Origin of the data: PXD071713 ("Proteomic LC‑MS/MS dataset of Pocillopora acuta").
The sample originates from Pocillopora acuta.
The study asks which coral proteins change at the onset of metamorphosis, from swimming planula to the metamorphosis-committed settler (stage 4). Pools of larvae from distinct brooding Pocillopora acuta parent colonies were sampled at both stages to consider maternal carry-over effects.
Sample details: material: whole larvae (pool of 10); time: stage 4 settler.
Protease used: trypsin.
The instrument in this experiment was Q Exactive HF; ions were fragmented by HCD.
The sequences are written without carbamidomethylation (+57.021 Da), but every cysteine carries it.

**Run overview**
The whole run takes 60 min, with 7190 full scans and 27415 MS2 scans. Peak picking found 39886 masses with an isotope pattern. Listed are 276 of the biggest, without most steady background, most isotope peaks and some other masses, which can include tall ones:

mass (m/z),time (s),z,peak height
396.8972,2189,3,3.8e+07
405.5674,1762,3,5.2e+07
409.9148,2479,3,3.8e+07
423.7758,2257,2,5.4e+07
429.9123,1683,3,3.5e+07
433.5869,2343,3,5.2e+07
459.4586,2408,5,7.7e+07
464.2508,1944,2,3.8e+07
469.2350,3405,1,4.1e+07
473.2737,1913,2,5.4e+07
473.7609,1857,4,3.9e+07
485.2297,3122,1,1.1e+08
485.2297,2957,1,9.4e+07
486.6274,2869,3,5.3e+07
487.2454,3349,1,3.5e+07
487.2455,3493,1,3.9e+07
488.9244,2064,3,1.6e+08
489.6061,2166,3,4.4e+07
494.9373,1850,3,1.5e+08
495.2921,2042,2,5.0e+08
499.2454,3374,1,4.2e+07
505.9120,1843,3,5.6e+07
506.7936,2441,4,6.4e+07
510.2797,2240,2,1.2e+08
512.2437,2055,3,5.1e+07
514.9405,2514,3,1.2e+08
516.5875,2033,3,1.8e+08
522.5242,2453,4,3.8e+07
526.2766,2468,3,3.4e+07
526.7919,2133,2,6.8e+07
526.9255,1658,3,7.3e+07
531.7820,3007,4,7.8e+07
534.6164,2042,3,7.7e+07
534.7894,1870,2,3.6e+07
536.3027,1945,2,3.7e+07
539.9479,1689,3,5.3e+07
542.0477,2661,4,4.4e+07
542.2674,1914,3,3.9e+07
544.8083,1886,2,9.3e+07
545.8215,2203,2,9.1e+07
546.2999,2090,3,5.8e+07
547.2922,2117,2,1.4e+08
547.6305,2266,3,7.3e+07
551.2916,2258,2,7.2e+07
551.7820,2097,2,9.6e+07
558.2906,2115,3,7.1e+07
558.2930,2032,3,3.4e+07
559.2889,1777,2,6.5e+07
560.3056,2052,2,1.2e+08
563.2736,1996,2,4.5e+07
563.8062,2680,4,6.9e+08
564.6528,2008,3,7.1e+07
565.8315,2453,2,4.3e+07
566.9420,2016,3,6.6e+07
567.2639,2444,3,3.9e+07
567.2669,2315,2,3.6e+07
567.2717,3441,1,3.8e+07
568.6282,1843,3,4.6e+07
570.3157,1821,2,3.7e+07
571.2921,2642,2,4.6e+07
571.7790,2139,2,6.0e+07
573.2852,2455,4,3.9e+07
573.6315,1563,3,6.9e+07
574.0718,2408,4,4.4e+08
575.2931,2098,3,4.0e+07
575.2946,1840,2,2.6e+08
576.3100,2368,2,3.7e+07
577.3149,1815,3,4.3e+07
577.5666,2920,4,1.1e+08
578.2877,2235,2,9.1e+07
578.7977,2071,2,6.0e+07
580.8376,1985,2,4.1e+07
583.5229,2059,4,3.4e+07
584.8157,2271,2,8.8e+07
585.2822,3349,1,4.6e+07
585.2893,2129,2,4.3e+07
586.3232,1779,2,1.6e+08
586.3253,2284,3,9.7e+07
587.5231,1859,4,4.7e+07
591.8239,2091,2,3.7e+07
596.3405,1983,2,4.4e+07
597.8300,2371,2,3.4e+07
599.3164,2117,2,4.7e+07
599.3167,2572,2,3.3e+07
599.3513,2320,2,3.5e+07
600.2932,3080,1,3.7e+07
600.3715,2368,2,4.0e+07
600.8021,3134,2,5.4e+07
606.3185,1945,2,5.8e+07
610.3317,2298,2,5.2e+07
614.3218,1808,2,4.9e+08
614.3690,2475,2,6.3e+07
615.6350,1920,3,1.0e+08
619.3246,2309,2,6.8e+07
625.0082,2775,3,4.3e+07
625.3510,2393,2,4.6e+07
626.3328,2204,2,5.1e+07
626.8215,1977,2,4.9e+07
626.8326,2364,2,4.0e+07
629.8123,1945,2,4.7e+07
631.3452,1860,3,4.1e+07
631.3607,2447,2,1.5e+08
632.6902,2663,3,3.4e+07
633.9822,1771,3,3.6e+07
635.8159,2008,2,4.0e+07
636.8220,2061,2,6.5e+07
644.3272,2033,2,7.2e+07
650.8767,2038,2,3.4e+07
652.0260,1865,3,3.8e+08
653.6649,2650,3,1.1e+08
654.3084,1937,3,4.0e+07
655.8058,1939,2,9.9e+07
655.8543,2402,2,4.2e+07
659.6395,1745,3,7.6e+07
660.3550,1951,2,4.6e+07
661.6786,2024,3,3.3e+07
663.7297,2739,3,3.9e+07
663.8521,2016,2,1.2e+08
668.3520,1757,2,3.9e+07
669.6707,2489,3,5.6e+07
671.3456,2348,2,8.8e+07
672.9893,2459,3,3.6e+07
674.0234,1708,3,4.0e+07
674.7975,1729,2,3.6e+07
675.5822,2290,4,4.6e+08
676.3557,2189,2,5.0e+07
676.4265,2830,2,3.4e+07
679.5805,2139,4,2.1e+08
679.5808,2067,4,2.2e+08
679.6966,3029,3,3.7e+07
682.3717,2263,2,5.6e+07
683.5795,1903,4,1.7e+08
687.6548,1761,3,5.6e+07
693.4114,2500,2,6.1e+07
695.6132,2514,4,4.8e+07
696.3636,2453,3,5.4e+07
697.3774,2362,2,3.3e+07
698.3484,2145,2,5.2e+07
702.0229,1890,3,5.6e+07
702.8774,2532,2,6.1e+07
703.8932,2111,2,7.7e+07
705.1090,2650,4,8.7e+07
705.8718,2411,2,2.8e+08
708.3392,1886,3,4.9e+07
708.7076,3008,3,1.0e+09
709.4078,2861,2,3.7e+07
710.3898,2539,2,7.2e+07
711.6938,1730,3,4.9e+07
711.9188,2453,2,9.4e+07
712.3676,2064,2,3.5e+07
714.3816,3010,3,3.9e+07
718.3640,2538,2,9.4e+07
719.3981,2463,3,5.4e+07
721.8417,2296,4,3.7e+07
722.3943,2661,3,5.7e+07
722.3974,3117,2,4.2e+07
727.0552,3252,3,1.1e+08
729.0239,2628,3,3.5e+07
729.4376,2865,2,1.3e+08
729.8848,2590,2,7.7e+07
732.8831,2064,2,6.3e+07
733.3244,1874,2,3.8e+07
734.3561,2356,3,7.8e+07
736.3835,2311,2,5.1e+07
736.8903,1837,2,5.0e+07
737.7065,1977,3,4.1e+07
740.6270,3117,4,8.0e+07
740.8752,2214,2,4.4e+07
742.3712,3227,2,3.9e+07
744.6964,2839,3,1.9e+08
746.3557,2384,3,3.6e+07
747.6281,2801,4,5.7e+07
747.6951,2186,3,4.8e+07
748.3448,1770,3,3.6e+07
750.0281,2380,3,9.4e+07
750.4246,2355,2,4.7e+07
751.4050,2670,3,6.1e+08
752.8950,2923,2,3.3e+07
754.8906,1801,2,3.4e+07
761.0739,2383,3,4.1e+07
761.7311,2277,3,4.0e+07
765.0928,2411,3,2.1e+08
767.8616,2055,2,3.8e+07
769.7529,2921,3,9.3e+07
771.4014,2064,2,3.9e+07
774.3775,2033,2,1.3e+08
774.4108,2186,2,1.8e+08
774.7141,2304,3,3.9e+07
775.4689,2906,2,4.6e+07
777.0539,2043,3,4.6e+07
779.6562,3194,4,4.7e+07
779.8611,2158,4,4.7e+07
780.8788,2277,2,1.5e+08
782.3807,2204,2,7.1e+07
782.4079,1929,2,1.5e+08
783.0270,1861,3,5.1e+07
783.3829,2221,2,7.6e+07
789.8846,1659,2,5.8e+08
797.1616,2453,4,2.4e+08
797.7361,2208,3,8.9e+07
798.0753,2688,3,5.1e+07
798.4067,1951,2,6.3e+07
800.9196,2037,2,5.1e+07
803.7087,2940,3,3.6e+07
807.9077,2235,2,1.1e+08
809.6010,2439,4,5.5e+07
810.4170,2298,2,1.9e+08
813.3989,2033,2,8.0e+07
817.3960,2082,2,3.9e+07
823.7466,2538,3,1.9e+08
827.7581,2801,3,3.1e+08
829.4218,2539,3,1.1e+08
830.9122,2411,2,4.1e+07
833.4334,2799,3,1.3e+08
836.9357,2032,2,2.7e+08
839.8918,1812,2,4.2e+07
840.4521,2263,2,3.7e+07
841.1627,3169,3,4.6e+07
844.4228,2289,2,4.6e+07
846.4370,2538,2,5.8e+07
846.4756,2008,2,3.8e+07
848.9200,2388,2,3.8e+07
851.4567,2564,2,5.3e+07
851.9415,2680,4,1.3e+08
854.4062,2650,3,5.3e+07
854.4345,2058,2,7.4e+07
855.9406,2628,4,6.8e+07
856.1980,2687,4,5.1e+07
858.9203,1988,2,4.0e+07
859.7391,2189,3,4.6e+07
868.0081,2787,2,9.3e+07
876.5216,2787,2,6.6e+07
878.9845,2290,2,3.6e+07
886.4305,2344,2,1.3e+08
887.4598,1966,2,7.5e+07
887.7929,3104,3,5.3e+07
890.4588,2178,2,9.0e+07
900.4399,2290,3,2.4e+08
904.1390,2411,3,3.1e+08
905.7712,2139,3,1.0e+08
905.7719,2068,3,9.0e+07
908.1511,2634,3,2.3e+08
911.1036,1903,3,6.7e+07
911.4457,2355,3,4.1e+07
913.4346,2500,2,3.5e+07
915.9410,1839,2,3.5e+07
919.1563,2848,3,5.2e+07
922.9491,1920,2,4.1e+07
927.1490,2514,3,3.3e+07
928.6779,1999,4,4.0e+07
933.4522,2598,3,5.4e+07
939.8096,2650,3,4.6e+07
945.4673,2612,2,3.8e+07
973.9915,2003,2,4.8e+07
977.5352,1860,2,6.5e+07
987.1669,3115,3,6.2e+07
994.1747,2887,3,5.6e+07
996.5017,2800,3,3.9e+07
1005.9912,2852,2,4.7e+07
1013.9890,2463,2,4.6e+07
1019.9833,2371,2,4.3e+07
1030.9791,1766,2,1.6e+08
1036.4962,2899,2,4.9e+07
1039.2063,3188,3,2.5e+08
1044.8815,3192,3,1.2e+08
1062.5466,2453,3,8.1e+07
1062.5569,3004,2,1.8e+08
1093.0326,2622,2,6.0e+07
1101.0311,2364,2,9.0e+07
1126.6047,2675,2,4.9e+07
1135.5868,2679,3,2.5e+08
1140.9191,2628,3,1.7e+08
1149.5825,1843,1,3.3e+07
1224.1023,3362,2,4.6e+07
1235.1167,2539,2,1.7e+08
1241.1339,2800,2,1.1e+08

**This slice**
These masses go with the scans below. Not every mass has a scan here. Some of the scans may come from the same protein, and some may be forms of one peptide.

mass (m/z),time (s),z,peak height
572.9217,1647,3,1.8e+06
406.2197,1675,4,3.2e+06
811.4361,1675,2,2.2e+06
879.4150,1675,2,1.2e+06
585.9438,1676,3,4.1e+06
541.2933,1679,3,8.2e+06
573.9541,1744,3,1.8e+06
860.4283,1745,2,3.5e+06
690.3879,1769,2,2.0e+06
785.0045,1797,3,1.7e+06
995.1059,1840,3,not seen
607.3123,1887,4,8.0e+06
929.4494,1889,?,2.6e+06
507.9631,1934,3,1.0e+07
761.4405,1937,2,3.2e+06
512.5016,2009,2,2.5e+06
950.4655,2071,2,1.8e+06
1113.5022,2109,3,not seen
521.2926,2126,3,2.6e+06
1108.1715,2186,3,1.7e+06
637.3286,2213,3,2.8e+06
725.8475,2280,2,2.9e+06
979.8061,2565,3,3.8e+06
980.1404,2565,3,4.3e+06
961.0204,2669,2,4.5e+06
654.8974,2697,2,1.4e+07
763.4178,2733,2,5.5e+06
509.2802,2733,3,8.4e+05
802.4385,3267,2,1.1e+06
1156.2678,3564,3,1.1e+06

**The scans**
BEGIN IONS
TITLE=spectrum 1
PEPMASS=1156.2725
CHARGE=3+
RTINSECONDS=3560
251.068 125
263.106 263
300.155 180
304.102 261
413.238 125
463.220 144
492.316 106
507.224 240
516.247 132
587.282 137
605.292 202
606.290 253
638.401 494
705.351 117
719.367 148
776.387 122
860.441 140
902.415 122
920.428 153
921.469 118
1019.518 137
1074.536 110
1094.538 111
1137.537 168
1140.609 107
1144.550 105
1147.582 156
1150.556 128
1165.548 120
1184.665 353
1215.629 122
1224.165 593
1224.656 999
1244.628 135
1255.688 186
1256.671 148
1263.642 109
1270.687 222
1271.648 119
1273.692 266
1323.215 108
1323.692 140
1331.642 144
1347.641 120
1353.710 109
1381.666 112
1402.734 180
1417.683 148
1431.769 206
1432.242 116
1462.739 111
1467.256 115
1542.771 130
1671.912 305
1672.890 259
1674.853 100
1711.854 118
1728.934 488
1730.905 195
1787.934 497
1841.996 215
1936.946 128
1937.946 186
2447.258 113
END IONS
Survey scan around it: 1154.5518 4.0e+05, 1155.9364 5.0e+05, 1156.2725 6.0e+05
Peptide: SFLDAASEVVPFFDVLGPTAFAPVKSDINGNIK picked at isotope +1
Certainty: 90%
Assignments:
1224.17 → y23^2+
1728.93 → y17
1184.67 → y11
1671.91 → y16
1273.69 → y24^2+
606.29 → int. PFFDV
507.22 → int. PFFD
1842.00 → y18
605.29 → b6
1255.69 → y12
300.16 → int. LDA
920.43 → b9
463.22 → b4
860.44 → y8
587.28 → b6-18
1019.52 → b10
516.25 → b5-18
1215.63 → y23-17^2+
902.42 → b9-18
2447.26 → y23
1263.64 → b12
1323.22 → y25^2+

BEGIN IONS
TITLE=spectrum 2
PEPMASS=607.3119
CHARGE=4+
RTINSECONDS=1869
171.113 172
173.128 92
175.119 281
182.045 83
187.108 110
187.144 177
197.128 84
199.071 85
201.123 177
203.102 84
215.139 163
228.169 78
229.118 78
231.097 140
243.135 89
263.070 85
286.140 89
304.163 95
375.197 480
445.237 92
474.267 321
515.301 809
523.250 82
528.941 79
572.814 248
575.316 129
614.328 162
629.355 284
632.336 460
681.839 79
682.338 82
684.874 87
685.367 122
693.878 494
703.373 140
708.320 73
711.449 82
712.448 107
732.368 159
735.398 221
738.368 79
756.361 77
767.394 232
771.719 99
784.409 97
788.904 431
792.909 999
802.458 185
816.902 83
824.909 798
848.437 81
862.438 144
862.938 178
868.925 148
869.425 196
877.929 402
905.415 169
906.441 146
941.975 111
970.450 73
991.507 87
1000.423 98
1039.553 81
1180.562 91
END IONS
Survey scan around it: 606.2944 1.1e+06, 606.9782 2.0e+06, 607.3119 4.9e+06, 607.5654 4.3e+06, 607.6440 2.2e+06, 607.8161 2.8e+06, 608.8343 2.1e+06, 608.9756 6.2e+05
Peptide: ITTEVKPFRPYEDFAGTVAER
Certainty: 99%
Assignments:
375.20 → y3
632.34 → y6
788.90 → b13^2+
877.93 → y15^2+
474.27 → y4
175.12 → y1
869.43 → y15-18^2+ isotope
862.94 → b14^2+ isotope
187.14 → a2
215.14 → b2
614.33 → y6-18
868.93 → y15-18^2+
862.44 → b14^2+
703.37 → y7
575.32 → y5
685.37 → y7-18
941.98 → y16^2+
771.72 → y20^3+
304.16 → y2
991.51 → y17^2+
197.13 → b2-18

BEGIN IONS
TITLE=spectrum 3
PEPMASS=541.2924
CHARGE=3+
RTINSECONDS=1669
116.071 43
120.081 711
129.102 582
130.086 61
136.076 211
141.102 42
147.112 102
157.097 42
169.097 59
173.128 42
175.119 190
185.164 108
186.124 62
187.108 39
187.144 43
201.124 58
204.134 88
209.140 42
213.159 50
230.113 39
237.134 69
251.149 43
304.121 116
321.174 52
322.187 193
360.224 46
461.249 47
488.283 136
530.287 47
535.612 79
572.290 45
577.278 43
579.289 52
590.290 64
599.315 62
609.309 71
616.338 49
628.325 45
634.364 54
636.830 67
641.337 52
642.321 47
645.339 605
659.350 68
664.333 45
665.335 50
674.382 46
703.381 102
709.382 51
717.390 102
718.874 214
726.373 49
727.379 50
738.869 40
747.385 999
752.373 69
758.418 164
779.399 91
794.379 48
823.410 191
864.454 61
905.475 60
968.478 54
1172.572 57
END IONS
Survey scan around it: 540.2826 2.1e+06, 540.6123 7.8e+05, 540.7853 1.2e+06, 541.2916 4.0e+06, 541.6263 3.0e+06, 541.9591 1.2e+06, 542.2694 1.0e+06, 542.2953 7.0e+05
Peptide: KGFPNRVPFQEFR
Certainty: 98%
Assignments:
747.39 → y12^2+
120.08 → immonium F
645.34 → y10^2+
718.87 → y11^2+
322.19 → y2
823.41 → y6
175.12 → y1
535.61 → p-17^3+
636.83 → y10-17^2+
186.12 → b2
169.10 → b2-17
579.29 → y4
738.87 → y12-17^2+
Probably mixed in: KPANFTVFTQGAGVGK, charge 3, m/z 541.29; its peaks: y1 147.11, y2 204.13, y4 360.22, y6 488.28, y7 616.34, b6 659.35, y8 717.39, b7 758.42, y9 864.45

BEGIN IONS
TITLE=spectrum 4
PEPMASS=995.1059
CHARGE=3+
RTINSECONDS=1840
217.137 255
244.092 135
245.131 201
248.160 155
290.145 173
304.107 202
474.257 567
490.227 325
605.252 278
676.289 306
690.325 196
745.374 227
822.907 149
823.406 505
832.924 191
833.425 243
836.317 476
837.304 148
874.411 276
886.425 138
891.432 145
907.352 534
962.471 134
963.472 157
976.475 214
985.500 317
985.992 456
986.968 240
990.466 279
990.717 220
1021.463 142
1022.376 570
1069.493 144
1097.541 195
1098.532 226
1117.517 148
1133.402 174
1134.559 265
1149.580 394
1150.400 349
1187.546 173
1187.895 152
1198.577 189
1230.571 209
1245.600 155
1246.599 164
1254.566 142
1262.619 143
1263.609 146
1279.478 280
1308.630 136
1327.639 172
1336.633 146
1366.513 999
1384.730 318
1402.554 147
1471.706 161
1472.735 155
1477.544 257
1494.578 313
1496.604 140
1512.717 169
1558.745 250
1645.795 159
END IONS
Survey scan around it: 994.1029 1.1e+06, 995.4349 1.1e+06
Peptide: LMEEKNELFQNLQSEQDACADAEDR
Certainty: 98%
Assignments:
1366.51 → y12
1022.38 → y9
907.35 → y8
836.32 → y7
490.23 → y4
1494.58 → y13
676.29 → y6
1279.48 → y11
605.25 → y5
874.41 → b7
1134.56 → b9
1477.54 → y13-17
217.14 → a2
745.37 → b12^2+
245.13 → b2
1133.40 → y10-17
290.15 → y2
1246.60 → b10-17 isotope
1471.71 → b12-18
1245.60 → b10-17
1472.74 → b12-17
1117.52 → b9-17
1262.62 → b10
244.09 → int. NE

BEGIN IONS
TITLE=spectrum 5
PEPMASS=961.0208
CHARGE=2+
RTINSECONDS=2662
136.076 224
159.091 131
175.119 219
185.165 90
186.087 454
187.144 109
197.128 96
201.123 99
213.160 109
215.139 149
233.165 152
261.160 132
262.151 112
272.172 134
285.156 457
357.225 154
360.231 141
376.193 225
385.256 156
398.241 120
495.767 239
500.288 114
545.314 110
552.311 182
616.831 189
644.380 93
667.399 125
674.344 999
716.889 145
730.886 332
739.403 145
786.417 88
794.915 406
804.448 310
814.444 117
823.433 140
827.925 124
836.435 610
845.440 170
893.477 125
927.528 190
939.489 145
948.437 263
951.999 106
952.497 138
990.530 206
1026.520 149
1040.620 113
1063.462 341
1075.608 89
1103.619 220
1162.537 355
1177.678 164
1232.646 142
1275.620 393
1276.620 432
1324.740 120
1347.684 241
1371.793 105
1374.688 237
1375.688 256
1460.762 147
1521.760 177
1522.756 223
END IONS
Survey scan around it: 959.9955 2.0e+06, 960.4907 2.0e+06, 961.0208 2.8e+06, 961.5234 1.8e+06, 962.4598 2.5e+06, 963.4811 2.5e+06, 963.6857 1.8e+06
Peptide: SIRPVNHWIEDLQTLV picked at isotope +1
Certainty: 99%
Assignments:
674.34 → b11^2+
836.44 → b14-18^2+
794.92 → b13^2+
730.89 → b12^2+
804.45 → b7
1347.68 → b11
495.77 → b8^2+
1103.62 → b9
990.53 → b8
616.83 → b10^2+
552.31 → b9^2+
845.44 → b14^2+
357.23 → b3
1460.76 → b12
1232.65 → b10
952.50 → p-17^2+ isotope
159.09 → immonium W
893.48 → b15-17^2+
213.16 → y2-18
952.00 → p-17^2+
201.12 → b2

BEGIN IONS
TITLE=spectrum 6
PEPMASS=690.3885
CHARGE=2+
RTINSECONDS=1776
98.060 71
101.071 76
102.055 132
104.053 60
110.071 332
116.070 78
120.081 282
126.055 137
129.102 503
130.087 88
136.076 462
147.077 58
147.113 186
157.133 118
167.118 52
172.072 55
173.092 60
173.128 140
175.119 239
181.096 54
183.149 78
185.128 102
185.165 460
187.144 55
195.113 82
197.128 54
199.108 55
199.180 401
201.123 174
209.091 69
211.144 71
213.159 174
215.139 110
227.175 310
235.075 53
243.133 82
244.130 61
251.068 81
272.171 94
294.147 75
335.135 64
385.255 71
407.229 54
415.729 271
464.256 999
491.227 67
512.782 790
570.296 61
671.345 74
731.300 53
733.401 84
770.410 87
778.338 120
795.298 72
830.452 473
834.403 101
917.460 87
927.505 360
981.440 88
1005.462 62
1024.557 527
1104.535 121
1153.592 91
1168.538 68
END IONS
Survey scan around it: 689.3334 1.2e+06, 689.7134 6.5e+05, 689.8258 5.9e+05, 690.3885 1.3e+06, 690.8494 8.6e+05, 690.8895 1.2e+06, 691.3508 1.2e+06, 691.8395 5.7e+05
Peptide: ILEPPPGYQPIR
Certainty: 99%
Assignments:
464.26 → y8^2+
512.78 → y9^2+
1024.56 → y9
830.45 → y7
136.08 → immonium Y
199.18 → a2
927.51 → y8
227.18 → b2
415.73 → y7^2+
175.12 → y1
102.06 → immonium E
215.14 → int. LE-28
1153.59 → y10
733.40 → y6
243.13 → int. LE
195.11 → int. PP
183.15 → int. PI-28
101.07 → immonium Q
385.26 → y3
211.14 → int. PI
167.12 → int. PP-28

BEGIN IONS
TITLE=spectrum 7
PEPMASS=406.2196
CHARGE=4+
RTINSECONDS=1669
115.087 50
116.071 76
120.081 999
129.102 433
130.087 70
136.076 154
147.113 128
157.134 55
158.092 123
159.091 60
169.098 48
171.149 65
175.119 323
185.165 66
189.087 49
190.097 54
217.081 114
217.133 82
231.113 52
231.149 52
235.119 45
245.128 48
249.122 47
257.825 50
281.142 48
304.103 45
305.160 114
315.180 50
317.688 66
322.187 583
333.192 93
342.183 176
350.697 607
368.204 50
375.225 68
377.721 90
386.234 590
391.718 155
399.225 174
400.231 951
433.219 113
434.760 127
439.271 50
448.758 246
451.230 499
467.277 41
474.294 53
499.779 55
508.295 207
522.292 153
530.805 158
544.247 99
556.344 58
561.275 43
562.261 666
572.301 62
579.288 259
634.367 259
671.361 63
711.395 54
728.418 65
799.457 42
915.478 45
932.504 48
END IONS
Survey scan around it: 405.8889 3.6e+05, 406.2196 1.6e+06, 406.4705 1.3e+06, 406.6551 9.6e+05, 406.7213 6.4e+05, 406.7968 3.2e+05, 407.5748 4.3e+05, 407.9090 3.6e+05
The same neutral mass as scan 3, in a different charge state and at about the same time. The peaks in common include that scan's y1, y2 and y4.
Peptide: KGFPNRVPFQEFR
Certainty: 99%
Assignments:
120.08 → immonium F
400.23 → b7^2+
562.26 → y4-17
350.70 → b6^2+
322.19 → y2
451.23 → y3
175.12 → y1
579.29 → y4
448.76 → b8^2+
342.18 → b6-17^2+
391.72 → b7-17^2+
522.29 → b9^2+
158.09 → y1-17
305.16 → y2-17
433.22 → y3-18
333.19 → b3
217.13 → int. FP-28
711.40 → int. PNRVPF
315.18 → b3-18
368.20 → int. PNR
169.10 → b2-17
245.13 → int. FP
281.14 → y4-18^2+
561.28 → y4-18
799.46 → b7

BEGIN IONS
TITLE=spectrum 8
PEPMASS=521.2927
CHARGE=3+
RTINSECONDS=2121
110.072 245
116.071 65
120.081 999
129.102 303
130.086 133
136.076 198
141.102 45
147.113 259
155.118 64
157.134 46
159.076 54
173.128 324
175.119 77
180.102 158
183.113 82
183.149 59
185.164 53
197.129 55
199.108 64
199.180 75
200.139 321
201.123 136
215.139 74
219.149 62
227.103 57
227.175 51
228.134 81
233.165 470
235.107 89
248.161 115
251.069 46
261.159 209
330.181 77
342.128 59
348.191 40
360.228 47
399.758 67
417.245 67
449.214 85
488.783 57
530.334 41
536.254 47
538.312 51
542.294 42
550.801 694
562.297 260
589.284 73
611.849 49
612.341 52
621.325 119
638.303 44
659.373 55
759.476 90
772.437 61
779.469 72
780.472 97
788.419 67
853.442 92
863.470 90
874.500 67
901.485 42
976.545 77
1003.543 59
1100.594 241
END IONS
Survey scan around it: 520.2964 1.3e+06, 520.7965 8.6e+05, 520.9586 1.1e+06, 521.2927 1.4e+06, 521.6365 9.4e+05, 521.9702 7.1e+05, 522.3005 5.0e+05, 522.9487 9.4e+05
Peptide: FLSIPEDIRIETK picked at isotope +1
Certainty: 99%
Assignments:
120.08 → immonium F
550.80 → y9^2+
233.17 → a2
173.13 → int. LS-28
129.10 → y1-18
147.11 → y1
1100.59 → y9
261.16 → b2
180.10 → y3-18^2+
201.12 → int. LS
130.09 → y1-17
248.16 → y2
759.48 → y6
183.11 → int. LS-18
330.18 → b3-18
874.50 → y7
116.07 → y2-17^2+
199.11 → int. PE-28
342.13 → int. PED
1003.54 → y8
227.10 → int. PE
348.19 → b3

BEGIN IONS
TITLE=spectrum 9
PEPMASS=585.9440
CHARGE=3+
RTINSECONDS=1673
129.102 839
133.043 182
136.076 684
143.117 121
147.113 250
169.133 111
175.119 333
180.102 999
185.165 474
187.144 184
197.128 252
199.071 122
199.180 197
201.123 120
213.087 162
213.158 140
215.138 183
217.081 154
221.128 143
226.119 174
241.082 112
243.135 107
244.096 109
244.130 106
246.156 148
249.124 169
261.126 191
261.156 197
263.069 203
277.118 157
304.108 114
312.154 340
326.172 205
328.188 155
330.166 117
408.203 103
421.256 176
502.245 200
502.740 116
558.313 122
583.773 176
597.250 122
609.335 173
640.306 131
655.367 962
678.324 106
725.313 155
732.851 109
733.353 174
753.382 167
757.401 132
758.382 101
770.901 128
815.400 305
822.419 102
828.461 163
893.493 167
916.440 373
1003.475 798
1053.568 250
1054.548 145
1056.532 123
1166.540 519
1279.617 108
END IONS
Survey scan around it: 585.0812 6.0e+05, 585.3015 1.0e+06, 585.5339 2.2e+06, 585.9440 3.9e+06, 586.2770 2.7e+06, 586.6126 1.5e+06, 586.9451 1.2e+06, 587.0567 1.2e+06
Peptide: LM(ox)DTLYSTCPHFVR
Certainty: 99%
Assignments:
655.37 → y5
1003.48 → y8
136.08 → immonium Y
1166.54 → y9
916.44 → y7
312.15 → b3-64
175.12 → y1
815.40 → y6
197.13 → b2-64
502.25 → y8^2+
261.13 → b2
133.04 → immonium C(cam)
421.26 → y3
583.77 → y9^2+
328.19 → y5^2+
558.31 → y4
330.17 → int. DTL
1279.62 → y10
408.20 → y6^2+

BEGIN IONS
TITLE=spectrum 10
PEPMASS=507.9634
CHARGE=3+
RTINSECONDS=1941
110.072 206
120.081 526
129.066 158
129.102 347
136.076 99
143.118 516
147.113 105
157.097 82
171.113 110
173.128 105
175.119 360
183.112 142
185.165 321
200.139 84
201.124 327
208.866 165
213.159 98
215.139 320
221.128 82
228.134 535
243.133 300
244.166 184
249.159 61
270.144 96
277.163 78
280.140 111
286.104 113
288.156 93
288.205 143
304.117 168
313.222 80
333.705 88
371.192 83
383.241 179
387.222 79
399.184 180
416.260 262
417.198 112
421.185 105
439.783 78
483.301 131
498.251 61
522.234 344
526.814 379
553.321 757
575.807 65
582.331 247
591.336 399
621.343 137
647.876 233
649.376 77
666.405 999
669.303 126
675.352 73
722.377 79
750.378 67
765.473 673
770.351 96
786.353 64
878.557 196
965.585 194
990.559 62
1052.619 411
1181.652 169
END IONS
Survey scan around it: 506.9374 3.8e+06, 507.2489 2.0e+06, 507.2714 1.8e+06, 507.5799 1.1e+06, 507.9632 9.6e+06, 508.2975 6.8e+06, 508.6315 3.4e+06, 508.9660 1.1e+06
Peptide: AGVIESSLVLHQLR
Certainty: 99%
Assignments:
666.41 → y5
553.32 → y4
765.47 → y6
228.13 → b3
1052.62 → y9
591.34 → y10^2+
526.81 → y9^2+
175.12 → y1
129.10 → int. GV-28
201.12 → int. SL
185.17 → int. VI-28
215.14 → int. IE-28
243.13 → int. IE
416.26 → y3
582.33 → y10-18^2+
647.88 → y11^2+
110.07 → immonium H
878.56 → y7
965.59 → y8
383.24 → y6^2+
1181.65 → y10
129.07 → b2
288.21 → y2
183.11 → int. SL-18
483.30 → y8^2+
417.20 → int. IESS
173.13 → int. SL-28
213.16 → int. VI
270.14 → int. SSL-18
288.16 → int. SSL
333.71 → y5^2+
200.14 → a3
157.10 → int. GV
387.22 → int. SSLV
439.78 → y7^2+
277.16 → y4^2+
649.38 → y5-17

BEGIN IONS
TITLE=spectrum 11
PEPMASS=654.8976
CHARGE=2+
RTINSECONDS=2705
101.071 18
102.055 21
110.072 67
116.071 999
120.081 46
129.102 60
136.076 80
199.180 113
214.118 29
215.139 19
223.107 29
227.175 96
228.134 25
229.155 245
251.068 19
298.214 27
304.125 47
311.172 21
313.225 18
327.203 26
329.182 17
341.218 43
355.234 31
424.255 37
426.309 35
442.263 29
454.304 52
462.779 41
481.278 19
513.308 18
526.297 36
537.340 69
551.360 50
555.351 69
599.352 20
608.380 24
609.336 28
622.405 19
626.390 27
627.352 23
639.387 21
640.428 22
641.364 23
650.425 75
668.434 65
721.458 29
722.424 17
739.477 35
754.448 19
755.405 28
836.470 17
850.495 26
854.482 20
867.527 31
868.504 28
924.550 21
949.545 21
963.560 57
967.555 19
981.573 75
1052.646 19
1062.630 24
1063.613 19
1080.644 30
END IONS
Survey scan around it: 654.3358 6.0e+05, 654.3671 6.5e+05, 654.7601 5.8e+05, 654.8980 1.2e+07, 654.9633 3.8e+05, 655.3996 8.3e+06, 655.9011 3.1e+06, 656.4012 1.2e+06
Peptide: KIGRNPQNLIR
Certainty: 60%
Assignments:
854.48 → y7
101.07 → immonium Q

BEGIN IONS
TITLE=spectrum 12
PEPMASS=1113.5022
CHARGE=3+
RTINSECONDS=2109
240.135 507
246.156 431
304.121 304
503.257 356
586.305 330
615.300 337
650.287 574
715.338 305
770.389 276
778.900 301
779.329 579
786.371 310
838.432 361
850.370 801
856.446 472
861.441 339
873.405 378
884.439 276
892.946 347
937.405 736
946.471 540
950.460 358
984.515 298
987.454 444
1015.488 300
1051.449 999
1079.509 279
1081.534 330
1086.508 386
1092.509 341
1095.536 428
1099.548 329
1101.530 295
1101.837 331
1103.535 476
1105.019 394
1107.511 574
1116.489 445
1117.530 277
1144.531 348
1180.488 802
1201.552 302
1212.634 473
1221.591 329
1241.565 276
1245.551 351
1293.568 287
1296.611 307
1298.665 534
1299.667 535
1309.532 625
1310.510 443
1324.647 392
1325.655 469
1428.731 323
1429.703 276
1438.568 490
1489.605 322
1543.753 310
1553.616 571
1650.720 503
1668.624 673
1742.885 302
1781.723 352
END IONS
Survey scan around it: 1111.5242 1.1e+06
Peptide: EKLEDQIKDLSEQLDDEEENSAEM(ox)QEAR picked at isotope +1
Certainty: 99%
Assignments:
1051.45 → y9
1180.49 → y10
850.37 → y7
937.41 → y8
1668.62 → y14
1309.53 → y11
779.33 → y6
650.29 → y5
1107.51 → p-17^3+
1553.62 → y13
1299.67 → b11
240.14 → b2-18
1438.57 → y12
1212.63 → b10
856.45 → b7
1116.49 → y10-64
987.45 → y9-64
246.16 → y2
873.41 → y8-64
838.43 → b7-18
950.46 → b16^2+
503.26 → y4
1781.72 → y15
892.95 → b15^2+
615.30 → b5
1081.53 → b9-18
1099.55 → b9
1428.73 → b12
1489.61 → y13-64
786.37 → y7-64
715.34 → y6-64
778.90 → b13^2+
1079.51 → b18^2+
884.44 → b15-17^2+
770.39 → b13-17^2+

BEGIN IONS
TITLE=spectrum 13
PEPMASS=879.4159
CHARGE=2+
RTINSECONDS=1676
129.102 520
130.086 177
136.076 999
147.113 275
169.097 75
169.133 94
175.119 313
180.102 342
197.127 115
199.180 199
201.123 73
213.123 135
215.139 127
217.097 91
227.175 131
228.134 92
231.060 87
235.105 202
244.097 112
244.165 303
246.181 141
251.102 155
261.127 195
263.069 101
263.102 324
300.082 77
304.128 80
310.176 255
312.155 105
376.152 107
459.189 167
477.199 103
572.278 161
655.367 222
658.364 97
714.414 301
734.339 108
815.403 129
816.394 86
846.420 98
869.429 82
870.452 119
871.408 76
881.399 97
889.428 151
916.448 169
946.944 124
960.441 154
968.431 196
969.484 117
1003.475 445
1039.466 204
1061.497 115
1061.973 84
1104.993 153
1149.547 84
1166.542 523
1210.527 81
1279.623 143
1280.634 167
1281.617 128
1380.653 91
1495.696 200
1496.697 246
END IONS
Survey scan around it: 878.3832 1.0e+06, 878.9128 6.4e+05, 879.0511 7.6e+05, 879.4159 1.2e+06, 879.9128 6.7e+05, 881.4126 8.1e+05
Peptide: LM(ox)DTLYSTCPHFVR picked at isotope +2
Certainty: 99%
Assignments:
136.08 → immonium Y
1166.54 → y9
1003.48 → y8
175.12 → y1
1496.70 → y12 isotope
655.37 → y5
1495.70 → y12
261.13 → b2
916.45 → y7
459.19 → b4-18
1280.63 → y10 isotope
572.28 → b5-18
1279.62 → y10
815.40 → y6
197.13 → b2-64
376.15 → b3
312.16 → b3-64
477.20 → b4

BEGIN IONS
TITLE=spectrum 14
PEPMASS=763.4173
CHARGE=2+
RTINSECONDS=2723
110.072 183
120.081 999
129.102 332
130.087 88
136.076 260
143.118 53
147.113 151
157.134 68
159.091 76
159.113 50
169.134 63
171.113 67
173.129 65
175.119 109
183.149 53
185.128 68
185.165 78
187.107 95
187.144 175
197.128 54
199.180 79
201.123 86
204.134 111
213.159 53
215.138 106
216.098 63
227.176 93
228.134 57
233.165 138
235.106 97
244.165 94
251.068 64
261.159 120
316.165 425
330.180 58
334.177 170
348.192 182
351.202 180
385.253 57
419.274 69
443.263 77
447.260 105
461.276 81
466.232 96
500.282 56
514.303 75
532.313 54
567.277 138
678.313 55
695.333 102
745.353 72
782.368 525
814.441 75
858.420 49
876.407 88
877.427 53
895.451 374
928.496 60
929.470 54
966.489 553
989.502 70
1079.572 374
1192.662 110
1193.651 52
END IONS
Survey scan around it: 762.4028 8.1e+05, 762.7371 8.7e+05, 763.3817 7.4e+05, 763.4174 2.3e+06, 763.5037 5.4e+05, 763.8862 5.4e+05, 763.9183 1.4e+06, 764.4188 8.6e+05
Peptide: VSFLLAISQTDFGK
Certainty: 99%
Assignments:
120.08 → immonium F
966.49 → y9
782.37 → y7
316.17 → b3-18
1079.57 → y10
895.45 → y8
129.10 → y1-18
348.19 → int. SFL
351.20 → y3
334.18 → b3
147.11 → y1
567.28 → y5
233.17 → int. FL-28
261.16 → int. FL
204.13 → y2
1192.66 → y11
447.26 → b4
695.33 → y6
235.11 → int. SF
466.23 → y4
187.11 → b2
227.18 → int. LL
130.09 → y1-17
201.12 → int. IS
461.28 → int. SFLL
199.18 → int. LL-28
185.13 → int. LA
157.13 → int. LA-28
173.13 → int. IS-28
216.10 → int. SQ
330.18 → int. SFL-18
678.31 → y6-17
159.11 → a2

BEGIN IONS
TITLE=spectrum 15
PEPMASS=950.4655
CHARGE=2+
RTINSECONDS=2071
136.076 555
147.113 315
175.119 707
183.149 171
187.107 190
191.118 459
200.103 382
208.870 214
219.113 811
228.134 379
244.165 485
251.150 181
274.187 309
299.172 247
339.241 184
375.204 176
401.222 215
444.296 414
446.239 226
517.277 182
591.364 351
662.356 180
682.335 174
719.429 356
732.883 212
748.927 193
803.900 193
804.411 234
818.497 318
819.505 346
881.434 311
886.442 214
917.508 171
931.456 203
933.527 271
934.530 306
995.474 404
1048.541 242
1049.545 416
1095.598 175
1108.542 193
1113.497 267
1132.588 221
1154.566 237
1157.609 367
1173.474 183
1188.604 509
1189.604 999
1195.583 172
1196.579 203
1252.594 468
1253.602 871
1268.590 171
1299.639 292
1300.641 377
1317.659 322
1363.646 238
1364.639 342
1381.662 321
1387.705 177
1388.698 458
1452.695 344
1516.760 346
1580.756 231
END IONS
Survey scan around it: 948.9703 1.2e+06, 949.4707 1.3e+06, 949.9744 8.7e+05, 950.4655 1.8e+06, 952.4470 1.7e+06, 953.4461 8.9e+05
Peptide: none found

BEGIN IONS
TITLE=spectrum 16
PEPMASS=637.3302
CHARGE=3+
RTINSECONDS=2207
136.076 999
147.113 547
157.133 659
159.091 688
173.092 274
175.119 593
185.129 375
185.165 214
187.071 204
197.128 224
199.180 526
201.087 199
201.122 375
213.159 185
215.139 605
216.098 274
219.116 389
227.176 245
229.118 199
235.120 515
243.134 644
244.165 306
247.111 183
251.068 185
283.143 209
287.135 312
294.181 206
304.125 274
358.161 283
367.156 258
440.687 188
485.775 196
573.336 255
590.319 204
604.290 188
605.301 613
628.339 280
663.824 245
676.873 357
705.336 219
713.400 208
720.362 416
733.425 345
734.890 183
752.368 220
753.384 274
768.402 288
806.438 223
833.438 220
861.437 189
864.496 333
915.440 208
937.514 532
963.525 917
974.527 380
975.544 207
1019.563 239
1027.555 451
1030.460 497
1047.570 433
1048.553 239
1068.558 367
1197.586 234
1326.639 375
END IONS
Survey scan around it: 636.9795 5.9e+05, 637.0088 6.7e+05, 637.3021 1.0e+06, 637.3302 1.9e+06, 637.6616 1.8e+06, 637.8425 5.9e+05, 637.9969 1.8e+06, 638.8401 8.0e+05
Peptide: ALTNAIEEMGFETSLKR
Certainty: 99%
Assignments:
157.13 → a2
175.12 → y1
937.51 → y8
720.36 → y12^2+
185.13 → b2
1326.64 → y11
1068.56 → y9
733.43 → y6
663.82 → y11^2+
1197.59 → y10
294.18 → y5-17^2+

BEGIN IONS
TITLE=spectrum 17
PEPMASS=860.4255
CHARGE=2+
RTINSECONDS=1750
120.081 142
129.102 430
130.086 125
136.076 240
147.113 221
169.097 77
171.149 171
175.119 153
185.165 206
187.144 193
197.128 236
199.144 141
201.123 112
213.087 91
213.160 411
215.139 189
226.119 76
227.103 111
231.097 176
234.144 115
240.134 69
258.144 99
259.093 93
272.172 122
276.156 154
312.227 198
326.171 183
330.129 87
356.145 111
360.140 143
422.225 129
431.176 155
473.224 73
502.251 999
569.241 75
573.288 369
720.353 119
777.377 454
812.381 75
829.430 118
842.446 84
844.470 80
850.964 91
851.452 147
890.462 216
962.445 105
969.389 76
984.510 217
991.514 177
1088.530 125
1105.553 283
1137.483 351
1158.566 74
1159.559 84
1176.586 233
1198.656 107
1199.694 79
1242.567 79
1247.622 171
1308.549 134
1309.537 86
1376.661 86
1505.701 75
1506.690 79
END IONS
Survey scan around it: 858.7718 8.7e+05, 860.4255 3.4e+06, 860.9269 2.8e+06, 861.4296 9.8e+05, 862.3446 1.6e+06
Peptide: ITEEAANTLGFAPEEK
Certainty: 99%
Assignments:
502.25 → y4
777.38 → y7
129.10 → y1-18
573.29 → y5
1105.55 → y10
197.13 → b2-18
1176.59 → y11
147.11 → y1
890.46 → y8
187.14 → a2
215.14 → b2
326.17 → b3-18
991.51 → y9
231.10 → int. TE
1247.62 → y12
431.18 → int. TEEA
276.16 → y2
360.14 → int. TEE
120.08 → immonium F
130.09 → y1-17
1088.53 → y10-17
720.35 → y6
356.15 → int. PEE
227.10 → int. PE
258.14 → y2-18
259.09 → int. EE
213.09 → int. TE-18
330.13 → int. EEA
1376.66 → y13
1159.56 → y11-17
169.10 → int. AP
812.38 → b8-18
1505.70 → y14
1158.57 → y11-18
473.22 → b4

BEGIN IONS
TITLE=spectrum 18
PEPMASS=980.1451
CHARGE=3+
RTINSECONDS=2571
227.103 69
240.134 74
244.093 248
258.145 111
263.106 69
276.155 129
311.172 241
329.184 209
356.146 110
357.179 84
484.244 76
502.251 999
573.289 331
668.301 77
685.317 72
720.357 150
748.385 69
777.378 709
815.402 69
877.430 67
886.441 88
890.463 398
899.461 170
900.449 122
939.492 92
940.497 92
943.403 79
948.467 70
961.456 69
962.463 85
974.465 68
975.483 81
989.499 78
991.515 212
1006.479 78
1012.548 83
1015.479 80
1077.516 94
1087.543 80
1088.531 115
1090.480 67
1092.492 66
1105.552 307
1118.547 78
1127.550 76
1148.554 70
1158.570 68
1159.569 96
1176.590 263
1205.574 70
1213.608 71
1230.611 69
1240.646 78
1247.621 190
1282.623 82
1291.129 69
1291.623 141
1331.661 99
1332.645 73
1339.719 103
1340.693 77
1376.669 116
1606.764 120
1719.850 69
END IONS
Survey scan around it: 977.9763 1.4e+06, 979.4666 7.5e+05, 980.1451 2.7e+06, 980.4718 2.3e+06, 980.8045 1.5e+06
Peptide: ADGINDVEEFKITEEAANTLGFAPEEK picked at isotope +1
Certainty: 99%
Assignments:
502.25 → y4
777.38 → y7
890.46 → y8
573.29 → y5
1105.55 → y10
1176.59 → y11
244.09 → b3
991.52 → y9
329.18 → a4
1247.62 → y12
720.36 → y6
1291.62 → y23^2+ isotope
276.16 → y2
1606.76 → y15
1376.67 → y13
1088.53 → y10-17
258.15 → y2-18
356.15 → int. PEE
1331.66 → b12
1159.57 → y11-17
357.18 → b4
1015.48 → b19-18^2+
1087.54 → y10-18
943.40 → b9
989.50 → y18-17^2+
1118.55 → y20-17^2+
484.24 → y4-18
685.32 → b7
227.10 → int. PE
1291.13 → y23^2+
1719.85 → y16
1230.61 → y12-17
1158.57 → y11-18
1090.48 → b10

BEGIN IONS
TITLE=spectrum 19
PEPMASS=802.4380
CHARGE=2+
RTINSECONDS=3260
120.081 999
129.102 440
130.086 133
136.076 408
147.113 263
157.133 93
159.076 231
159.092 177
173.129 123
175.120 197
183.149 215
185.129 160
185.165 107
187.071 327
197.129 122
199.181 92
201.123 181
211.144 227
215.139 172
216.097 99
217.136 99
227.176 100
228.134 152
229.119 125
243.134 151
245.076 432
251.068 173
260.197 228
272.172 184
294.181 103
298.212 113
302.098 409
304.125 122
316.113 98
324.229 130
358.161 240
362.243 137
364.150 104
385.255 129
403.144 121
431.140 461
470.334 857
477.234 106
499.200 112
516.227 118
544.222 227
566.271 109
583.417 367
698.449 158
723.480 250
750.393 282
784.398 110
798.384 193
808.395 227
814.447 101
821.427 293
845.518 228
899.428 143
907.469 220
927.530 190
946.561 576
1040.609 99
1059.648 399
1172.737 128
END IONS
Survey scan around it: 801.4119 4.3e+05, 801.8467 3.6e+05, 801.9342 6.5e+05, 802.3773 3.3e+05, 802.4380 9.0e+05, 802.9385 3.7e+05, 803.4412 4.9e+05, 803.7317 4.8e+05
Peptide: DADELLTFDLPILK picked at isotope +1
Certainty: 99%
Assignments:
120.08 → immonium F
470.33 → y4
946.56 → y8
431.14 → b4
129.10 → y1-18
245.08 → int. DE
302.10 → b3
1059.65 → y9
583.42 → y5
187.07 → b2
147.11 → y1
358.16 → int. DEL
159.08 → a2
260.20 → y2
845.52 → y7
211.14 → int. LP
544.22 → b5
183.15 → int. LP-28
201.12 → int. DL-28
215.14 → int. LT
698.45 → y6
243.13 → int. EL
130.09 → y1-17
324.23 → int. LPI
1172.74 → y10
229.12 → int. DL
197.13 → int. LT-18
403.14 → a4
516.23 → a5
477.23 → int. LTFD
364.15 → int. TFD
227.18 → int. LL
316.11 → int. ADE
199.18 → int. LL-28

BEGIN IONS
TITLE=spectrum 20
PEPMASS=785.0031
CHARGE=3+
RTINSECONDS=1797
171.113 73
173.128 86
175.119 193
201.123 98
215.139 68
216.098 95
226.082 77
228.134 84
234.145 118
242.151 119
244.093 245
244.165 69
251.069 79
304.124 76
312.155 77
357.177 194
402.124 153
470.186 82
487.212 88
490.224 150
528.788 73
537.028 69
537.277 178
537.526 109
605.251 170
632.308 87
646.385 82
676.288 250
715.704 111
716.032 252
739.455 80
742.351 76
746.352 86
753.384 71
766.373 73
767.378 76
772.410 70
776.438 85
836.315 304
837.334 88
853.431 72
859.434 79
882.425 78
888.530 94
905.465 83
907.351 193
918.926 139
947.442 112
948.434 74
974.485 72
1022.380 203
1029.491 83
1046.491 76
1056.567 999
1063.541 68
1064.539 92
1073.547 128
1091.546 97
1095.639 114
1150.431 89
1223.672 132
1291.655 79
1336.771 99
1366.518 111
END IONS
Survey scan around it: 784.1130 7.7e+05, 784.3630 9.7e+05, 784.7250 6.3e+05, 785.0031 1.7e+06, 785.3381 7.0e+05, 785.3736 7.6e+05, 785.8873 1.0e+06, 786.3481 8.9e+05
Relative to scan 4, this peptide measures about 630.31 Da lighter. Shared peaks include scan 4's y4, y5, y6, y7, y8, y9 and y12. Shifted by that mass: scan 4's b10 to 632.31 (b5 here).
Peptide: NELFQNLQSEQDACADAEDR
Certainty: 99%
Assignments:
836.32 → y7
676.29 → y6
244.09 → b2
1022.38 → y9
357.18 → b3
175.12 → y1
907.35 → y8
605.25 → y5
490.22 → y4
1366.52 → y12
216.10 → a2
1150.43 → y10
487.21 → b4-17
632.31 → b5
746.35 → b6
859.43 → b7
226.08 → b2-18

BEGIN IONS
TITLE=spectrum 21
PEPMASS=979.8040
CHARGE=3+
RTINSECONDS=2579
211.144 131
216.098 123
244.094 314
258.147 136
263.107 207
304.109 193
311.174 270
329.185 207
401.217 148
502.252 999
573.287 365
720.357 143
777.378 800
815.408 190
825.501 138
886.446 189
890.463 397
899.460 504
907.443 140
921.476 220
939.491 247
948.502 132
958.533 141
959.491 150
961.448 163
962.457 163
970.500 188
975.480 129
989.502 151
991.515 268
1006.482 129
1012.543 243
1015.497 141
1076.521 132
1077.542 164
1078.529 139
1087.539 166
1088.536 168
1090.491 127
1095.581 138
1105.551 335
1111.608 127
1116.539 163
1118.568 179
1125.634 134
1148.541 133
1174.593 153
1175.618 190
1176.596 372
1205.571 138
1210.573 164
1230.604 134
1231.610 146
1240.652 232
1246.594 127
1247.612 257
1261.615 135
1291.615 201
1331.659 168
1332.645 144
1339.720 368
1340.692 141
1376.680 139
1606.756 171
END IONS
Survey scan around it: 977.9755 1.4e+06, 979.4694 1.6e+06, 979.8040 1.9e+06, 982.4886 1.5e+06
Compared with scan 17, this peptide measures about 1217.55 Da heavier. The peaks in common include that scan's y6, y7, y8, y9, y10, y11, y12 and y13.
Peptide: ADGINDVEEFKITEEAANTLGFAPEEK
Certainty: 90%
Assignments:
502.25 → y4
777.38 → y7
890.46 → y8
1176.60 → y11
573.29 → y5
1105.55 → y10
244.09 → b3
311.17 → int. NTL-18
991.52 → y9
1247.61 → y12
329.19 → int. NTL
1606.76 → y15
1088.54 → y10-17
1331.66 → b12
1087.54 → y10-18
989.50 → y18-17^2+
1231.61 → y12-17 isotope
720.36 → y6
1376.68 → y13
258.15 → y2-18
1230.60 → y12-17
216.10 → a3

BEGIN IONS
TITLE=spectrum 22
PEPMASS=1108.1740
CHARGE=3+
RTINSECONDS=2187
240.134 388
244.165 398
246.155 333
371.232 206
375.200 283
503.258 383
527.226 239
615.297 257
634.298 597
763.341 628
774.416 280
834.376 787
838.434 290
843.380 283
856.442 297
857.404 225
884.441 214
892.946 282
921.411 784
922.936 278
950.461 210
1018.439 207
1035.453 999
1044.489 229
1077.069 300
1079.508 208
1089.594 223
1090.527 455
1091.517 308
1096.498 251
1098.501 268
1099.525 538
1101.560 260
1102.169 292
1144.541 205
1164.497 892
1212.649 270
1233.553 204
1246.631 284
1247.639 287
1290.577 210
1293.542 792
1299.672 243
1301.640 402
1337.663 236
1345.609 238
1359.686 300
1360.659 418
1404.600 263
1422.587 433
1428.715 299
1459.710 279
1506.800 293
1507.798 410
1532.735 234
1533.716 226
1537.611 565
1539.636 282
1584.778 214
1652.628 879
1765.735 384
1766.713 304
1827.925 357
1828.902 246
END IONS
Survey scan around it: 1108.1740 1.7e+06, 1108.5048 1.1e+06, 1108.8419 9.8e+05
Peptide: EKLEDQIKDLSEQLDDEEENSAEMQEAR picked at isotope +1
Certainty: 99%
Assignments:
1035.45 → y9
1164.50 → y10
1652.63 → y14
1293.54 → y11
834.38 → y7
921.41 → y8
763.34 → y6
634.30 → y5
1537.61 → y13
1422.59 → y12
240.13 → b2-18
1765.74 → y15
503.26 → y4
246.16 → y2
1428.72 → b12
856.44 → b7
1102.17 → p-17^3+
838.43 → b7-18
375.20 → y3
892.95 → b15^2+
1212.65 → b10
615.30 → b5
1299.67 → b11
1345.61 → y23-17^2+
884.44 → b15-17^2+
950.46 → b16^2+
1079.51 → b18^2+
1018.44 → y9-17
371.23 → b3
1233.55 → y21^2+

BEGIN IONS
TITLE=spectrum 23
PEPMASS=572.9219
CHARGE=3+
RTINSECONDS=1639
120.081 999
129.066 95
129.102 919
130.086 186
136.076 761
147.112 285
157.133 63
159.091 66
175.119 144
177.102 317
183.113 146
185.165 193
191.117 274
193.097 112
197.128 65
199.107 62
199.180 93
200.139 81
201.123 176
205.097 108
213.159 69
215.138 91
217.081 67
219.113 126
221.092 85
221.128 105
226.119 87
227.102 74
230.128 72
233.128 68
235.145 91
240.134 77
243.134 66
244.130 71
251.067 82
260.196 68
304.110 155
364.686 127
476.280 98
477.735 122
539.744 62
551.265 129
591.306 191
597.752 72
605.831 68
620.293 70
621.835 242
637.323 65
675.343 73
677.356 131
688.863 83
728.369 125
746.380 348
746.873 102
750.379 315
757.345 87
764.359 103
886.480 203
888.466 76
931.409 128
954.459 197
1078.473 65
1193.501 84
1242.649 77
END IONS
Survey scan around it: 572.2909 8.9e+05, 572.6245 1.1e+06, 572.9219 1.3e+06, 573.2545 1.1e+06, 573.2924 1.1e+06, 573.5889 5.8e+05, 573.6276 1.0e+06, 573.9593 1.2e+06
Peptide: GFGYVDFSSHEESQK
Certainty: 99%
Assignments:
120.08 → immonium F
129.10 → y1-18
136.08 → immonium Y
177.10 → a2
147.11 → y1
130.09 → y1-17
931.41 → y8
205.10 → b2
757.35 → y6
1193.50 → y10
620.29 → y5
1078.47 → y9
539.74 → y9^2+

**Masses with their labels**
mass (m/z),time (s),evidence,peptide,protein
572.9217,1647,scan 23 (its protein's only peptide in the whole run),GFGYVDFSSHEESQK,Serine/arginine-rich splicing factor 2 (A0AAU9VS44) (rests on one peptide)
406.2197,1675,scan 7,KGFPNRVPFQEFR,Myosin motor domain-containing protein (A0A3M6UH47)
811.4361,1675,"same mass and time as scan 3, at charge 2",KGFPNRVPFQEFR,Myosin motor domain-containing protein (A0A3M6UH47)
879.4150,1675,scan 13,LM(ox)DTLYSTCPHFVR picked at isotope +2,Myosin motor domain-containing protein (A0A3M6UH47)
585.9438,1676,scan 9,LM(ox)DTLYSTCPHFVR,Myosin motor domain-containing protein (A0A3M6UH47)
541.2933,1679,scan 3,KGFPNRVPFQEFR,Myosin motor domain-containing protein (A0A3M6UH47)
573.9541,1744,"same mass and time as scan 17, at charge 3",ITEEAANTLGFAPEEK,Myosin motor domain-containing protein (A0A3M6UH47)
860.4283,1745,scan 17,ITEEAANTLGFAPEEK,Myosin motor domain-containing protein (A0A3M6UH47)
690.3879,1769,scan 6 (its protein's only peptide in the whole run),ILEPPPGYQPIR,Uncharacterized protein (A0A3M6UE32) (rests on one peptide)
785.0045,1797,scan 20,NELFQNLQSEQDACADAEDR,Myosin motor domain-containing protein (A0A3M6UH47)
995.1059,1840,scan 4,LMEEKNELFQNLQSEQDACADAEDR,Myosin motor domain-containing protein (A0A3M6UH47)
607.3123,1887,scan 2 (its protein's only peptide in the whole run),ITTEVKPFRPYEDFAGTVAER,Uncharacterized protein (A0AAU9WWQ8) (rests on one peptide)
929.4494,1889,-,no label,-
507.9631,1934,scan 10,AGVIESSLVLHQLR,Myosin motor domain-containing protein (A0A3M6UH47)
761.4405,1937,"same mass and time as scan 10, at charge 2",AGVIESSLVLHQLR,Myosin motor domain-containing protein (A0A3M6UH47)
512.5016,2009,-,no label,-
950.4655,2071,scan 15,no label,-
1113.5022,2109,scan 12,EKLEDQIKDLSEQLDDEEENSAEM(ox)QEAR picked at isotope +1,Myosin motor domain-containing protein (A0A3M6UH47)
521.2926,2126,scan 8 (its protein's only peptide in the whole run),FLSIPEDIRIETK picked at isotope +1,Glycolipid transfer protein domain-containing protein (A0A3M6U0C3) (rests on one peptide)
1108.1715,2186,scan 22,EKLEDQIKDLSEQLDDEEENSAEMQEAR picked at isotope +1,Myosin motor domain-containing protein (A0A3M6UH47)
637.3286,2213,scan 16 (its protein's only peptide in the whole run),ALTNAIEEMGFETSLKR,P-type Cu(+) transporter (A0A3M6UPR8) (rests on one peptide)
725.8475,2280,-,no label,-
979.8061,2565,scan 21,ADGINDVEEFKITEEAANTLGFAPEEK,Myosin motor domain-containing protein (A0A3M6UH47)
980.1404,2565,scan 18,ADGINDVEEFKITEEAANTLGFAPEEK picked at isotope +1,Myosin motor domain-containing protein (A0A3M6UH47)
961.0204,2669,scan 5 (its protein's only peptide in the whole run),SIRPVNHWIEDLQTLV picked at isotope +1,Uncharacterized protein (A0AAU9WWQ8) (rests on one peptide)
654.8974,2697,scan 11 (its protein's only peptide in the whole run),KIGRNPQNLIR (uncertain),"cGMP-dependent protein kinase (A0A3M6TI75), if the peptide is right (rests on one peptide)"
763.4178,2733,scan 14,VSFLLAISQTDFGK,Myosin motor domain-containing protein (A0A3M6UH47)
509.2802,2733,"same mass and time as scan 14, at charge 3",VSFLLAISQTDFGK,Myosin motor domain-containing protein (A0A3M6UH47)
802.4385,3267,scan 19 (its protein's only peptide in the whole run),DADELLTFDLPILK picked at isotope +1,Uncharacterized protein (A0AAU9WWQ8) (rests on one peptide)
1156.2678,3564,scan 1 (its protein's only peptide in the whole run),SFLDAASEVVPFFDVLGPTAFAPVKSDINGNIK picked at isotope +1,Glycolipid transfer protein domain-containing protein (A0A3M6U0C3) (rests on one peptide)

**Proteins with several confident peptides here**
- Scans 1 and 8: 2 peptides of Glycolipid transfer protein domain-containing protein (pdam_00009637, A0A3M6U0C3, Pocillopora damicornis). These scans cover residues 11-56 of its 203 residues.
- Scans 2, 5 and 19: 3 peptides of Uncharacterized protein (PMEA_00013149, A0AAU9WWQ8, Pocillopora meandrina). These scans cover residues 85-105, 184-197 and 209-224 of its 224 residues.
- Scans 3, 4, 7, 9, 10, 12, 13, 14, 17, 18, 20, 21 and 22: 9 peptides of Myosin motor domain-containing protein (pdam_00004233, A0A3M6UH47, Pocillopora damicornis). These scans cover residues 313-339, 377-390, 645-658, 668-681, 694-706, 866-890 and 899-926 of its 1980 residues.